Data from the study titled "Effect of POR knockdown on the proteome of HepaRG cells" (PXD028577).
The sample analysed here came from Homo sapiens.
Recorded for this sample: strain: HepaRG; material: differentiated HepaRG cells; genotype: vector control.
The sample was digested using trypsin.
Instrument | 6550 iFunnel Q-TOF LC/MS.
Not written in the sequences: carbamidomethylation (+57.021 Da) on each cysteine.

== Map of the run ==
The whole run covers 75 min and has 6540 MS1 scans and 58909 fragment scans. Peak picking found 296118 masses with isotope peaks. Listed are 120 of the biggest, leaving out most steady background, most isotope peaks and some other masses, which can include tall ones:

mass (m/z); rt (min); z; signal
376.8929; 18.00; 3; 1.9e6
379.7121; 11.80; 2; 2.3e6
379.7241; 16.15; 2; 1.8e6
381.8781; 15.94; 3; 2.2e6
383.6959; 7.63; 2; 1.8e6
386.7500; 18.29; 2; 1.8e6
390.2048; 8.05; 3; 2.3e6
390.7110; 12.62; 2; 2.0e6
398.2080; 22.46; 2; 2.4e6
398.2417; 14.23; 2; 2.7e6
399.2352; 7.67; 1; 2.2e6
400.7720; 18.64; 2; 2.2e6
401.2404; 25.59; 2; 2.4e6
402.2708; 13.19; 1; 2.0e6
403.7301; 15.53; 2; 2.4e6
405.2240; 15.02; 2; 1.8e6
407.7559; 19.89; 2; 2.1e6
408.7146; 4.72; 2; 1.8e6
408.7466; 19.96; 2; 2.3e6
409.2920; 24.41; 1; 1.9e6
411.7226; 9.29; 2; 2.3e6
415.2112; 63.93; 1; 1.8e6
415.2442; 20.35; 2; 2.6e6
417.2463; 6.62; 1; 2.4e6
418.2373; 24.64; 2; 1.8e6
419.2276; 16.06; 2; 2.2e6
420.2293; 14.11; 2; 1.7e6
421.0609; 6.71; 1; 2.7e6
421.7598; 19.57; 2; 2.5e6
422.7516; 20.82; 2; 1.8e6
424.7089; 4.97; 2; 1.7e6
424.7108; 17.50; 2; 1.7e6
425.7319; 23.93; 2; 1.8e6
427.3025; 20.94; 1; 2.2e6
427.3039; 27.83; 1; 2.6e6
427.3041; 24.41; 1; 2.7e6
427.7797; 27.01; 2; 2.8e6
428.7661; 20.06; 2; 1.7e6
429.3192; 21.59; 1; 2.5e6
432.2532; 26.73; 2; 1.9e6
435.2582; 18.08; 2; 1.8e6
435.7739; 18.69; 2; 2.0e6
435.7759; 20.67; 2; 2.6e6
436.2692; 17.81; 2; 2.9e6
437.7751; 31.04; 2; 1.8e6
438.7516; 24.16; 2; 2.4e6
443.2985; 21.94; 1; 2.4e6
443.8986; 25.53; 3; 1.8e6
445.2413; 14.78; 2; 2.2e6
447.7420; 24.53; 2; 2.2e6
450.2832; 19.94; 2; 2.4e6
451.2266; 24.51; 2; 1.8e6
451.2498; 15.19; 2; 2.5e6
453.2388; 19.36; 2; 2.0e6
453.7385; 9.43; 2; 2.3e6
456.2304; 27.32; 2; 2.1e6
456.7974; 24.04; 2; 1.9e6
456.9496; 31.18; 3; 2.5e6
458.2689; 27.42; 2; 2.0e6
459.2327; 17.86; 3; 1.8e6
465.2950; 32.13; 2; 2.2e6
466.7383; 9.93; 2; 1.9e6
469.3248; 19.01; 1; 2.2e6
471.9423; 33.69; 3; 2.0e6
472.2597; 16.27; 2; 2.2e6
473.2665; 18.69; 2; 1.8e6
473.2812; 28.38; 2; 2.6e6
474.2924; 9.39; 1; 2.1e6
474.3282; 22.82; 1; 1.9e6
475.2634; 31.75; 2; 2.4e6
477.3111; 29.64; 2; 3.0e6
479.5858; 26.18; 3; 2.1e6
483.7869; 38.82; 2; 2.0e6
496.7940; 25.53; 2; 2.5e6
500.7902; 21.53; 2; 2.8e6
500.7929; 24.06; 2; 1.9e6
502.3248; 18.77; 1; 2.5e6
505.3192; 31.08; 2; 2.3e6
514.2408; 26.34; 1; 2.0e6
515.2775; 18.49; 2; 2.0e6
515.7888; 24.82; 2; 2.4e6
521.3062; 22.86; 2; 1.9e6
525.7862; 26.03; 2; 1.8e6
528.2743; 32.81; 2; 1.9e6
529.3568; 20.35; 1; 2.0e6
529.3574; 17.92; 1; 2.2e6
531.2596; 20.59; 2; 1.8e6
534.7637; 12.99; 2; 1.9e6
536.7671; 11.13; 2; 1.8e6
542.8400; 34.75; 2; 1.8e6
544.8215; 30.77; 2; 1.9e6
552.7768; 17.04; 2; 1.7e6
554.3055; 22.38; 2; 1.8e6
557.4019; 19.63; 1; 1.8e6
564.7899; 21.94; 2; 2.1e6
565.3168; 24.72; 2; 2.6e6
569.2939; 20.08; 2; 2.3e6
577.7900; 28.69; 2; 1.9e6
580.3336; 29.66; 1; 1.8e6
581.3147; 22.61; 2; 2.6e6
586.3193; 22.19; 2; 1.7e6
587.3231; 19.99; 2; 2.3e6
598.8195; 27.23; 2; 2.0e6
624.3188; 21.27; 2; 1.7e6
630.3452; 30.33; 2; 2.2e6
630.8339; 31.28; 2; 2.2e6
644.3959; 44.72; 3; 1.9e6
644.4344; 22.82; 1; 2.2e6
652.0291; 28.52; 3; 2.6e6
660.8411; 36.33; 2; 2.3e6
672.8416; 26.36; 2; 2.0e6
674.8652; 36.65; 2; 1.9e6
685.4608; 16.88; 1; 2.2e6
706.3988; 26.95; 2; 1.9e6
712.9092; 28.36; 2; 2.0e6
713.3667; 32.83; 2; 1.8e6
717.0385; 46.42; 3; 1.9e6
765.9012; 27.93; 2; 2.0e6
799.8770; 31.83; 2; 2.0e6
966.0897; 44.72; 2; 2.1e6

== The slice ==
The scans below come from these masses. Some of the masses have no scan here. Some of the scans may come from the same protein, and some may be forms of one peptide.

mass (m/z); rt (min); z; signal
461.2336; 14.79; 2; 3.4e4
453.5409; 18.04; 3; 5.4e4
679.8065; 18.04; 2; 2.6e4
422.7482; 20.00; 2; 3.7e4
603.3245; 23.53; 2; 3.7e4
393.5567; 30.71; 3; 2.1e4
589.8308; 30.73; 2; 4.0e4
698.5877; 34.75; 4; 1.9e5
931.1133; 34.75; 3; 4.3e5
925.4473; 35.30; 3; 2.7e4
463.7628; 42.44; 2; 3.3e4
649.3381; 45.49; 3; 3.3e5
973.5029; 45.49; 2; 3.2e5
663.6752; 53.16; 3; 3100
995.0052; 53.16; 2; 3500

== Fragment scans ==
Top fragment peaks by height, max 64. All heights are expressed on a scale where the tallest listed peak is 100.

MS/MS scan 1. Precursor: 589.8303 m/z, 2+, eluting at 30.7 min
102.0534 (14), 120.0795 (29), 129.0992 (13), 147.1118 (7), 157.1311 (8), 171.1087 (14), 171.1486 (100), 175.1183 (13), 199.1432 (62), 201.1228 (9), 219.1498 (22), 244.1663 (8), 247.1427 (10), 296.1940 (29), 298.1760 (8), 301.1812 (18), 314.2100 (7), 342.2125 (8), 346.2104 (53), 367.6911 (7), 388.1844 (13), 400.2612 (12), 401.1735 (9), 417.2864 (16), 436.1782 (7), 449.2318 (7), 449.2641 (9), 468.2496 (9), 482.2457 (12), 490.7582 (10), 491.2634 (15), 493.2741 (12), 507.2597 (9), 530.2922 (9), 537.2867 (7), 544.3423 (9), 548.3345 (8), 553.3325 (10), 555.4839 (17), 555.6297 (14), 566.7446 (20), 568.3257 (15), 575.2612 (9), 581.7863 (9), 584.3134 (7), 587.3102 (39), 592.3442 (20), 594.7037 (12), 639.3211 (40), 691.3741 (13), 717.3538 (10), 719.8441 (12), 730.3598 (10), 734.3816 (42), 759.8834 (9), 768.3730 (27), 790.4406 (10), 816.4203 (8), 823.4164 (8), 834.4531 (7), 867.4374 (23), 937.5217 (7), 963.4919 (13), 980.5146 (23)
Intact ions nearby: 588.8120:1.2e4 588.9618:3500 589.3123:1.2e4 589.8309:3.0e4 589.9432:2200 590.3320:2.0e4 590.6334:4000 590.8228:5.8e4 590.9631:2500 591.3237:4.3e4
Best candidate: VVFVFGPDK(carb)K (0.85)
From: Peroxiredoxin-6 (PRDX6, P30041)
What each peak is:
* 120.0795 = immonium F
* 147.1118 = y1
* 171.1486 = a2
* 199.1432 = b2
* 219.1498 = int VF-CO
* 247.1427 = int VF
* 301.1812 = y2-NH3
* 346.2104 = b3
* 367.6911 = y6^2+
* 482.2457 = y8-NH3^2+
* 490.7582 = y8^2+
* 493.2741 = int VFVF
* 530.2922 = y4
* 587.3102 = y5
* 592.3442 = b5
* 717.3538 = y6-NH3
* 734.3816 = y6
* 816.4203 = y7-NH3
* 963.4919 = y8-NH3
* 980.5146 = y8

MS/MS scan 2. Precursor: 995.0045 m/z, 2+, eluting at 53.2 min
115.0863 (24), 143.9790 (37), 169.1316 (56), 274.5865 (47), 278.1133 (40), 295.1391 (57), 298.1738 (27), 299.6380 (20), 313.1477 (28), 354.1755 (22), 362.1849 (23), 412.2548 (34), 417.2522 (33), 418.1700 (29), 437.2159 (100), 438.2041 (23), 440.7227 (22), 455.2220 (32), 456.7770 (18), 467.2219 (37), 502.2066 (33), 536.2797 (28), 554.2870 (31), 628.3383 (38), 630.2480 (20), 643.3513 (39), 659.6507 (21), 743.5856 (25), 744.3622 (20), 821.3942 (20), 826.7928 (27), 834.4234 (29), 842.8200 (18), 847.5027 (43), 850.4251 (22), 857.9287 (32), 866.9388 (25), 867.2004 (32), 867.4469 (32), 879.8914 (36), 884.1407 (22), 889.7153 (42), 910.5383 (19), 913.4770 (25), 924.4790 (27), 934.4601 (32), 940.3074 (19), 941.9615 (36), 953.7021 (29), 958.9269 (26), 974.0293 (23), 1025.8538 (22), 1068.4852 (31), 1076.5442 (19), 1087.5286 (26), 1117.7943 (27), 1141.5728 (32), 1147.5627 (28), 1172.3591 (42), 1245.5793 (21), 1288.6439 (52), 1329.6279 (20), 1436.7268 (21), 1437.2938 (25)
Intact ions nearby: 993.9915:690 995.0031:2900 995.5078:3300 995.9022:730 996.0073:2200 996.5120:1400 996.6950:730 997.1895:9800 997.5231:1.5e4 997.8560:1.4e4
Best candidate: (carb)-VNPTVFFDIAVDGEPLGR (0.90)
From: Peptidyl-prolyl cis-trans isomerase A (PPIA, P62937)
What each peak is:
* 115.0863 = a1
* 295.1391 = int NPT-H2O
* 298.1738 = int PTV
* 313.1477 = int NPT
* 354.1755 = b3
* 437.2159 = b4-H2O
* 438.2041 = b4-NH3
* 455.2220 = b4
* 536.2797 = b5-H2O
* 554.2870 = b5
* 628.3383 = y6
* 857.9287 = y16-H2O^2+
* 866.9388 = y16^2+
* 867.4469 = y16^2+ iso1
* 913.4770 = y9
* 1076.5442 = b9
* 1141.5728 = y11
* 1147.5627 = b10
* 1288.6439 = y12

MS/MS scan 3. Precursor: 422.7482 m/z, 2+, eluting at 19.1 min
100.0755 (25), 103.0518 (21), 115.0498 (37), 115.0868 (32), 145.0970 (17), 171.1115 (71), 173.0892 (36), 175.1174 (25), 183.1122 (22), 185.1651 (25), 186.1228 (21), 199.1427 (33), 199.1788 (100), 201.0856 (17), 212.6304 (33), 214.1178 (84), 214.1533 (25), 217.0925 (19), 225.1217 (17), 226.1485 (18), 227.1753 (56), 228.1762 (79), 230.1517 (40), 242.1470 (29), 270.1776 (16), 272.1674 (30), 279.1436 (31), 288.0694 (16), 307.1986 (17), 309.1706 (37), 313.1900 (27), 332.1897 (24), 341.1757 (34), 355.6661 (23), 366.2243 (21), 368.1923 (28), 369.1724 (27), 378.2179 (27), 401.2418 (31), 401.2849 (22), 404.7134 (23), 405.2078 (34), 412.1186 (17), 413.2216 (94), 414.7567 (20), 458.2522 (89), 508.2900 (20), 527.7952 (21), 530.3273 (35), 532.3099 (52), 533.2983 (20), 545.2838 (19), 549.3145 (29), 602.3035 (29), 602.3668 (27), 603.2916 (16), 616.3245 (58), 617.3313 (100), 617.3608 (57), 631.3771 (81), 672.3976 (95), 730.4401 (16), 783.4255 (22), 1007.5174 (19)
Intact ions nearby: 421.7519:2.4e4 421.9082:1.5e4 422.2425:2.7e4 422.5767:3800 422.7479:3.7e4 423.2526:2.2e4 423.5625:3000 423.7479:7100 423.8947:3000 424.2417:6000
Best candidate: NVTELLR (0.80); or NVTEILR (0.10)
The I/L forms fit the peaks equally well.
From: Isoform 5 of Dynein axonemal assembly factor 3 (DNAAF3, Q8N9W5-7) (or a close relative)
What each peak is under the best match:
* 175.1174 = y1
* 186.1228 = a2
* 214.1178 = b2
* 401.2849 = y3
* 530.3273 = y4
* 631.3771 = y5
* 730.4401 = y6

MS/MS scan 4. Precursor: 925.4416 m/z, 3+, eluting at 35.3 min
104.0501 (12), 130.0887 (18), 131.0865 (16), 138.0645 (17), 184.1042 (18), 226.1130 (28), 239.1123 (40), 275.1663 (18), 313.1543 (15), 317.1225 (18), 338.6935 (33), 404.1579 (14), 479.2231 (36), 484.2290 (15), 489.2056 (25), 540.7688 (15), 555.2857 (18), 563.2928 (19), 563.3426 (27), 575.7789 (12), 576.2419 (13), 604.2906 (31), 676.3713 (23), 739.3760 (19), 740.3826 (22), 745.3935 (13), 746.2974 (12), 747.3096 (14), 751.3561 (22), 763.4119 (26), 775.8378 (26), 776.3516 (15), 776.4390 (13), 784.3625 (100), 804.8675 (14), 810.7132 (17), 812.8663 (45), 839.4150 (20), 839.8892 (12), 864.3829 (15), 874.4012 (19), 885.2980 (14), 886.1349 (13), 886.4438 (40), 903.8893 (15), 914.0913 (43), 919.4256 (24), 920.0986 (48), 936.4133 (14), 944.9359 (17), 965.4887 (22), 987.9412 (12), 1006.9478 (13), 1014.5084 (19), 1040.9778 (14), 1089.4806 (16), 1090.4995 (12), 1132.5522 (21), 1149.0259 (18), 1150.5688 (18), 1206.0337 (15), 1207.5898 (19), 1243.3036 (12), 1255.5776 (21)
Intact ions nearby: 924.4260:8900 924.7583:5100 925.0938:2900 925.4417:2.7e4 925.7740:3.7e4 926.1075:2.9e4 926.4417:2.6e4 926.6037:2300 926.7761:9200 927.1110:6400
Best candidate: HTGPGILSMANAGPNTN(-nh3)GSQFFICTAK (0.30)
From: Peptidyl-prolyl cis-trans isomerase A (PPIA, P62937), if the peptide is right
What each peak is:
* 104.0501 = immonium M
* 130.0887 = y1-NH3
* 239.1123 = b2
* 338.6935 = b7^2+
* 404.1579 = int SMAN
* 479.2231 = y4
* 563.2928 = b6
* 575.7789 = b12^2+
* 604.2906 = b13^2+
* 676.3713 = b7
* 739.3760 = y6
* 745.3935 = b8-H2O
* 751.3561 = b16-H2O^2+
* 763.4119 = b8
* 775.8378 = y14-NH3^2+
* 784.3625 = y14^2+
* 812.8663 = y15^2+
* 839.8892 = y16-NH3^2+
* 886.4438 = y7
* 919.4256 = precursor-H2O^3+
* 936.4133 = b20-NH3^2+
* 944.9359 = b20^2+
* 965.4887 = b10
* 1014.5084 = y8
* 1040.9778 = y20-H2O^2+
* 1132.5522 = b12-H2O
* 1150.5688 = b12
* 1207.5898 = b13
* 1255.5776 = y11

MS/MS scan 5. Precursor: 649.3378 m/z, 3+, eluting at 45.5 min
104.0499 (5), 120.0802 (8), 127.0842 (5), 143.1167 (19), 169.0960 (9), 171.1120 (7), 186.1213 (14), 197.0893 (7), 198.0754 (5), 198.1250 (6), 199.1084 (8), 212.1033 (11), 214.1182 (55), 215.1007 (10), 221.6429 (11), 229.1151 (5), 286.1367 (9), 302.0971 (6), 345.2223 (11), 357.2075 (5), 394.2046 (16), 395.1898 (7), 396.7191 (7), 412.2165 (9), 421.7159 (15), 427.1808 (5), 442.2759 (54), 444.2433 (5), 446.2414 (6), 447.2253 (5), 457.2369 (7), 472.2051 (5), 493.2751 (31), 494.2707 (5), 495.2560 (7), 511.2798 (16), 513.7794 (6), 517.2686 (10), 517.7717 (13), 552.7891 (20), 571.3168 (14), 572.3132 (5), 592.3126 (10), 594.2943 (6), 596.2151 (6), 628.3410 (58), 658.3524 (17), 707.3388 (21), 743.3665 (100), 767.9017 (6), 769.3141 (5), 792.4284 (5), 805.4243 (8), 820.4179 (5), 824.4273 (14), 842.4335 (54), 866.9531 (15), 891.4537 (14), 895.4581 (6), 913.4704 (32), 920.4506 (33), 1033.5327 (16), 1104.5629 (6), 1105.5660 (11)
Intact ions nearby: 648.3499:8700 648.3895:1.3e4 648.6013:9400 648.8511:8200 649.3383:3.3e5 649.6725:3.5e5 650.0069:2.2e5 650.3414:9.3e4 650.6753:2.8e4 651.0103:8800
Against scan 2, the neutral mass is about 43.00 Da lighter. Shared peaks include scan 2's y6, y9 and y16^2+. Shifted by that mass: that scan's b4 to 412.2165, b5 to 511.2798, b9 to 1033.5327, b10 to 1104.5629.
Best candidate: VNPTVFFDIAVDGEPLGR (0.99)
From: Peptidyl-prolyl cis-trans isomerase A (PPIA, P62937)
What each peak is:
* 120.0802 = immonium F
* 143.1167 = int AV-CO
* 171.1120 = int AV
* 186.1213 = a2
* 197.0893 = b2-NH3
* 199.1084 = int PT
* 212.1033 = int NP
* 214.1182 = b2
* 215.1007 = int VD
* 221.6429 = y4^2+
* 229.1151 = int DI
* 286.1367 = int AVD
* 302.0971 = int DGE
* 345.2223 = y3
* 394.2046 = b4-H2O
* 395.1898 = b4-NH3
* 412.2165 = b4
* 421.7159 = y8^2+
* 442.2759 = y4
* 447.2253 = int FDIA
* 457.2369 = y9^2+
* 493.2751 = b5-H2O
* 495.2560 = int TVFF
* 511.2798 = b5
* 513.7794 = y10^2+
* 571.3168 = y5
* 592.3126 = int PTVFF
* 628.3410 = y6
* 658.3524 = b6
* 707.3388 = int PTVFFD
* 743.3665 = y7
* 767.9017 = y14^2+
* 805.4243 = b7
* 824.4273 = y8-H2O
* 842.4335 = y8
* 866.9531 = y16^2+
* 895.4581 = y9-H2O
* 913.4704 = y9
* 920.4506 = b8
* 1033.5327 = b9
* 1104.5629 = b10

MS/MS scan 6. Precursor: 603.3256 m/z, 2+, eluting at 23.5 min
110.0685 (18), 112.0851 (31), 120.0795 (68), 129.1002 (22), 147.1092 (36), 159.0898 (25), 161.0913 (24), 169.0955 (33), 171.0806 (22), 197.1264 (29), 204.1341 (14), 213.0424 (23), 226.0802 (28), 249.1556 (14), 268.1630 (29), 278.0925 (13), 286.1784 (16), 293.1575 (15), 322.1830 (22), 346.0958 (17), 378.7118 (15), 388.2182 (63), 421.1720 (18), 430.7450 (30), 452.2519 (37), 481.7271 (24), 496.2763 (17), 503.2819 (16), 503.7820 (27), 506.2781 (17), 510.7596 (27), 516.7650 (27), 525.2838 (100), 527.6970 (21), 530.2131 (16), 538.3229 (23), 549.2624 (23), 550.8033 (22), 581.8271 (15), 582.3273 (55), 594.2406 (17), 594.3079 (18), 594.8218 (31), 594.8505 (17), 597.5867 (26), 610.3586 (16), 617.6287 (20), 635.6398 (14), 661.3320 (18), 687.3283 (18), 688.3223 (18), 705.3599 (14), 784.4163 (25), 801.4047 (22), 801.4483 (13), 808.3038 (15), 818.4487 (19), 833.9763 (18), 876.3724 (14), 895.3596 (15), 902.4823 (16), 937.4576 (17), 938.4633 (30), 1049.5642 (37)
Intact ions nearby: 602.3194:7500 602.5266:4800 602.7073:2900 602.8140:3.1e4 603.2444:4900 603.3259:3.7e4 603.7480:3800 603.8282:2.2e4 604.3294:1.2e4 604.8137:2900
Best candidate: GVFTK(carb)ELPSGK (0.50)
From: Peroxiredoxin-6 (PRDX6, P30041), if the peptide is right
What each peak is:
* 120.0795 = immonium F
* 129.1002 = a2
* 204.1341 = y2
* 388.2182 = y4
* 516.7650 = y9-NH3^2+
* 525.2838 = y9^2+
* 594.8218 = precursor-NH3^2+
* 688.3223 = b6-NH3
* 705.3599 = b6
* 784.4163 = y7-NH3
* 801.4047 = b7-NH3
* 801.4483 = y7
* 818.4487 = b7
* 902.4823 = y8
* 1049.5642 = y9

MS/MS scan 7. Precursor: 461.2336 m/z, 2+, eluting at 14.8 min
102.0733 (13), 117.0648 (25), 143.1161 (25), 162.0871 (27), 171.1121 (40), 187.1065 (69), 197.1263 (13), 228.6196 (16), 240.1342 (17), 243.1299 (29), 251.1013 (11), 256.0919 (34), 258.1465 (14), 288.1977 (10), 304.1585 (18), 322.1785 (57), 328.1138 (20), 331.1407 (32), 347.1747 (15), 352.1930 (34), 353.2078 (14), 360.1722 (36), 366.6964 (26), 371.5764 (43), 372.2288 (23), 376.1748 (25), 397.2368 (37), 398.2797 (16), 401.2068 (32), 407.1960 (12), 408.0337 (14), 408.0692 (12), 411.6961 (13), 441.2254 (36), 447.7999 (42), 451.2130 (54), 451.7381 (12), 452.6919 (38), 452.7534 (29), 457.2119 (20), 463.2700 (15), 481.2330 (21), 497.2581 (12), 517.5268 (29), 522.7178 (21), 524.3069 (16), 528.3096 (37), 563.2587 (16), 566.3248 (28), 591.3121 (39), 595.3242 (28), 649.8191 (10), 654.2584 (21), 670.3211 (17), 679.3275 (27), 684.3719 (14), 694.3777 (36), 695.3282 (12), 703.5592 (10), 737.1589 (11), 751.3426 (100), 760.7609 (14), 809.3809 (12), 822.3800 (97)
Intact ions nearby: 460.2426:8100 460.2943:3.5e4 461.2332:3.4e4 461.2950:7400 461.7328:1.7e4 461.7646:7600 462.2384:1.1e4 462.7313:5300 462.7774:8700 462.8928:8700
Best candidate: VACIAMEK (0.90)
From: Peripheral plasma membrane protein CASK (CASK, O14936)
What each peak is:
* 143.1161 = a2
* 171.1121 = b2
* 258.1465 = y2-H2O
* 331.1407 = b3
* 376.1748 = y6^2+
* 407.1960 = y3
* 411.6961 = y7^2+
* 497.2581 = b5-H2O
* 591.3121 = y5
* 751.3426 = y6
* 822.3800 = y7

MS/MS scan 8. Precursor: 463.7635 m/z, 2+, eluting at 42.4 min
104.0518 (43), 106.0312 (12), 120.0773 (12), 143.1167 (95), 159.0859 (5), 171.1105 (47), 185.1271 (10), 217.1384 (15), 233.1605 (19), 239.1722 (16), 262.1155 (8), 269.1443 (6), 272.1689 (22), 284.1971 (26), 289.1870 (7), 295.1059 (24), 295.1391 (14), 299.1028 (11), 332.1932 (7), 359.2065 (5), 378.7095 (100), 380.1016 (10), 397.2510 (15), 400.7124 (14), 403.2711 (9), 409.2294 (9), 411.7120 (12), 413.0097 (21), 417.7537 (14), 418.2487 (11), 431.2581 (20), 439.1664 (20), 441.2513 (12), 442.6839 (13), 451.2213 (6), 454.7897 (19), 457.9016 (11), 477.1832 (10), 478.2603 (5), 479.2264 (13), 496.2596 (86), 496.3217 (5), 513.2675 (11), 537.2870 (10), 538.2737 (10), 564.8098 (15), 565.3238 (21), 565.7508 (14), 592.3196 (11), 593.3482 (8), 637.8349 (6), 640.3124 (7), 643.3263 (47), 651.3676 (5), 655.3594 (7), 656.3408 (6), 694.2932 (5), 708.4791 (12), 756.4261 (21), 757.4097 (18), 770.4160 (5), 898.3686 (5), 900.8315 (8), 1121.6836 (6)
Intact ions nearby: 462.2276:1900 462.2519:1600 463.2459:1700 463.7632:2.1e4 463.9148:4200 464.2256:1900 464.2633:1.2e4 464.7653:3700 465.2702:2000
Best candidate: GILFSHPR (0.95)
From: Peroxiredoxin-6 (PRDX6, P30041)
What each peak is:
* 120.0773 = immonium F
* 143.1167 = a2
* 171.1105 = b2
* 272.1689 = y2
* 284.1971 = b3
* 378.7095 = y6^2+
* 403.2711 = a4
* 409.2294 = y3
* 431.2581 = b4
* 478.2603 = y4-H2O
* 479.2264 = y4-NH3
* 496.2596 = y4
* 643.3263 = y5
* 655.3594 = b6
* 756.4261 = y6

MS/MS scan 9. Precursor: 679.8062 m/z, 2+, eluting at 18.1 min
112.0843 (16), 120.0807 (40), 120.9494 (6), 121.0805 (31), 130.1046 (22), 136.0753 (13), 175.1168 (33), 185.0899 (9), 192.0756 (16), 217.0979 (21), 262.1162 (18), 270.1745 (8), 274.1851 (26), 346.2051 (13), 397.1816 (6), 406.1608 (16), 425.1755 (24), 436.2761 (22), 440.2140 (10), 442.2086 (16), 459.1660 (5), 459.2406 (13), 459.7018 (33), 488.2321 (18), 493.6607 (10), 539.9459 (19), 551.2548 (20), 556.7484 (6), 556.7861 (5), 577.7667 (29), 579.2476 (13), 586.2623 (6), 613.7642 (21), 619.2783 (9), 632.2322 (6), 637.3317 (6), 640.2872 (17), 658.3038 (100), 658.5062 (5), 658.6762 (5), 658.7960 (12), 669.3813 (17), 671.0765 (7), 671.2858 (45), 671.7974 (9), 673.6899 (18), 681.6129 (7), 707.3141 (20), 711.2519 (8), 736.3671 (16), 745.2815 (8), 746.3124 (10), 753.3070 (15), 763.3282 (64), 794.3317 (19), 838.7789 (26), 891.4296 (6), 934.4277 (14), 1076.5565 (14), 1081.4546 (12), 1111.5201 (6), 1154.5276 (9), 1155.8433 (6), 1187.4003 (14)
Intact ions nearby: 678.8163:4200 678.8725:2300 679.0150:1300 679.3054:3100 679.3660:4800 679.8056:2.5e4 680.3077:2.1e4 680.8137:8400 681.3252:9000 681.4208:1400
Best candidate: GFGYK(carb)GSCFHR (0.90)
From: Peptidyl-prolyl cis-trans isomerase A (PPIA, P62937)
What each peak is:
* 120.0807 = immonium F
* 136.0753 = immonium Y
* 175.1168 = y1
* 262.1162 = b3
* 425.1755 = b4
* 459.2406 = y3
* 577.7667 = y9^2+
* 579.2476 = b5-NH3
* 619.2783 = y4
* 671.2858 = precursor-NH3^2+
* 746.3124 = y6-NH3
* 763.3282 = y6
* 934.4277 = y7
* 1154.5276 = y9

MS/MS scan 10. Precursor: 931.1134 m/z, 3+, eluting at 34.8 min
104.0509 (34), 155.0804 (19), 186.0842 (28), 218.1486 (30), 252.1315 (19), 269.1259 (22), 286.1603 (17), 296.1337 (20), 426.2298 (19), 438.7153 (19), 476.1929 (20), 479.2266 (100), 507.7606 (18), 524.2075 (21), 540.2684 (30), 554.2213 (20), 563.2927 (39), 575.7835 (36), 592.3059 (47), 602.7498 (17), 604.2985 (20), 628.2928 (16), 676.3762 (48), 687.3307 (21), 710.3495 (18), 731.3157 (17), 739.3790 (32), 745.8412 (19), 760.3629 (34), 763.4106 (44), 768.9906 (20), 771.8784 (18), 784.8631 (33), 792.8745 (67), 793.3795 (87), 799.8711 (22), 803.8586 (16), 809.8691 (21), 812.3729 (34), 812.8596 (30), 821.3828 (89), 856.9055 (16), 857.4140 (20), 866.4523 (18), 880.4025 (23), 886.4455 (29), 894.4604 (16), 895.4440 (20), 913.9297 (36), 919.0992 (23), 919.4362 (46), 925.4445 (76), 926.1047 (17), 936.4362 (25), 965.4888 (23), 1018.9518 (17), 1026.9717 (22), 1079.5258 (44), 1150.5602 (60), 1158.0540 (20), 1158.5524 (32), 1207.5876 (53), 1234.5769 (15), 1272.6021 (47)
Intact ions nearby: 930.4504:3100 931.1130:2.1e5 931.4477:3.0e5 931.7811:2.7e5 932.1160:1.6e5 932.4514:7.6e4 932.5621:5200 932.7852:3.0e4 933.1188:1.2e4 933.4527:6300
Best candidate: HTGPGILSMANAGPNTNGSQFFICTAK (0.99)
From: Peptidyl-prolyl cis-trans isomerase A (PPIA, P62937)
What each peak is:
* 104.0509 = immonium M
* 155.0804 = int GP
* 218.1486 = y2
* 269.1259 = int GPN
* 296.1337 = b3
* 438.7153 = b9-H2O^2+
* 479.2266 = y4
* 507.7606 = y8^2+
* 540.2684 = b11^2+
* 563.2927 = b6
* 575.7835 = b12^2+
* 592.3059 = y5
* 604.2985 = b13^2+
* 628.2928 = y11-NH3^2+
* 676.3762 = b7
* 687.3307 = y12^2+
* 739.3790 = y6
* 760.3629 = b16^2+
* 763.4106 = b8
* 792.8745 = y14^2+
* 793.3795 = y14^2+ iso1
* 812.3729 = y15-H2O^2+
* 812.8596 = y15-NH3^2+
* 821.3828 = y15^2+
* 856.9055 = y16^2+
* 857.4140 = y16^2+ iso1
* 866.4523 = a9
* 880.4025 = b19-H2O^2+
* 886.4455 = y7
* 894.4604 = b9
* 913.9297 = y17^2+
* 925.4445 = precursor-NH3^3+
* 965.4888 = b10
* 1026.9717 = b21^2+
* 1079.5258 = b11
* 1150.5602 = b12
* 1158.5524 = y10
* 1207.5876 = b13
* 1272.6021 = y11

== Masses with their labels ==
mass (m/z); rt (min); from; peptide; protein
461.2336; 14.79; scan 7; VACIAMEK; CASK
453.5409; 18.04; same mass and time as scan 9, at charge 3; GFGYK(carb)GSCFHR; PPIA
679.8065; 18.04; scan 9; GFGYK(carb)GSCFHR; PPIA
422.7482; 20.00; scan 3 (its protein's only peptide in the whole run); NVTELLR (I or L uncertain); DNAAF3 (or a close relative) (rests on one peptide)
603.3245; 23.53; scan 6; GVFTK(carb)ELPSGK (uncertain); PRDX6, if the peptide is right
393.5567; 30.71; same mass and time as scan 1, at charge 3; VVFVFGPDK(carb)K; PRDX6
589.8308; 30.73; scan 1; VVFVFGPDK(carb)K; PRDX6
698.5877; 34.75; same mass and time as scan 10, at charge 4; HTGPGILSMANAGPNTNGSQFFICTAK; PPIA
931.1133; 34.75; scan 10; HTGPGILSMANAGPNTNGSQFFICTAK; PPIA
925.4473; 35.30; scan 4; HTGPGILSMANAGPNTN(-nh3)GSQFFICTAK (only a guess); PPIA, if the peptide is right
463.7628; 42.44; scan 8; GILFSHPR; PRDX6
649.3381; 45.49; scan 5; VNPTVFFDIAVDGEPLGR; PPIA
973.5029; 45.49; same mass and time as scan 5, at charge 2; VNPTVFFDIAVDGEPLGR; PPIA
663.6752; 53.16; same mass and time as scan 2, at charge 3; (carb)-VNPTVFFDIAVDGEPLGR; PPIA
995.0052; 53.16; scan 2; (carb)-VNPTVFFDIAVDGEPLGR; PPIA

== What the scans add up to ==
- Scans 1 and 8: 2 peptides of Peroxiredoxin-6 (PRDX6, P30041). These scans cover residues 34-41 and 133-142 of its 224 residues. Scan 6 may belong here too.
- Scans 2, 5, 9 and 10: 3 peptides of Peptidyl-prolyl cis-trans isomerase A (PPIA, P62937). These scans cover residues 2-19, 45-55 and 92-118 of its 165 residues. Scan 4 may belong here too.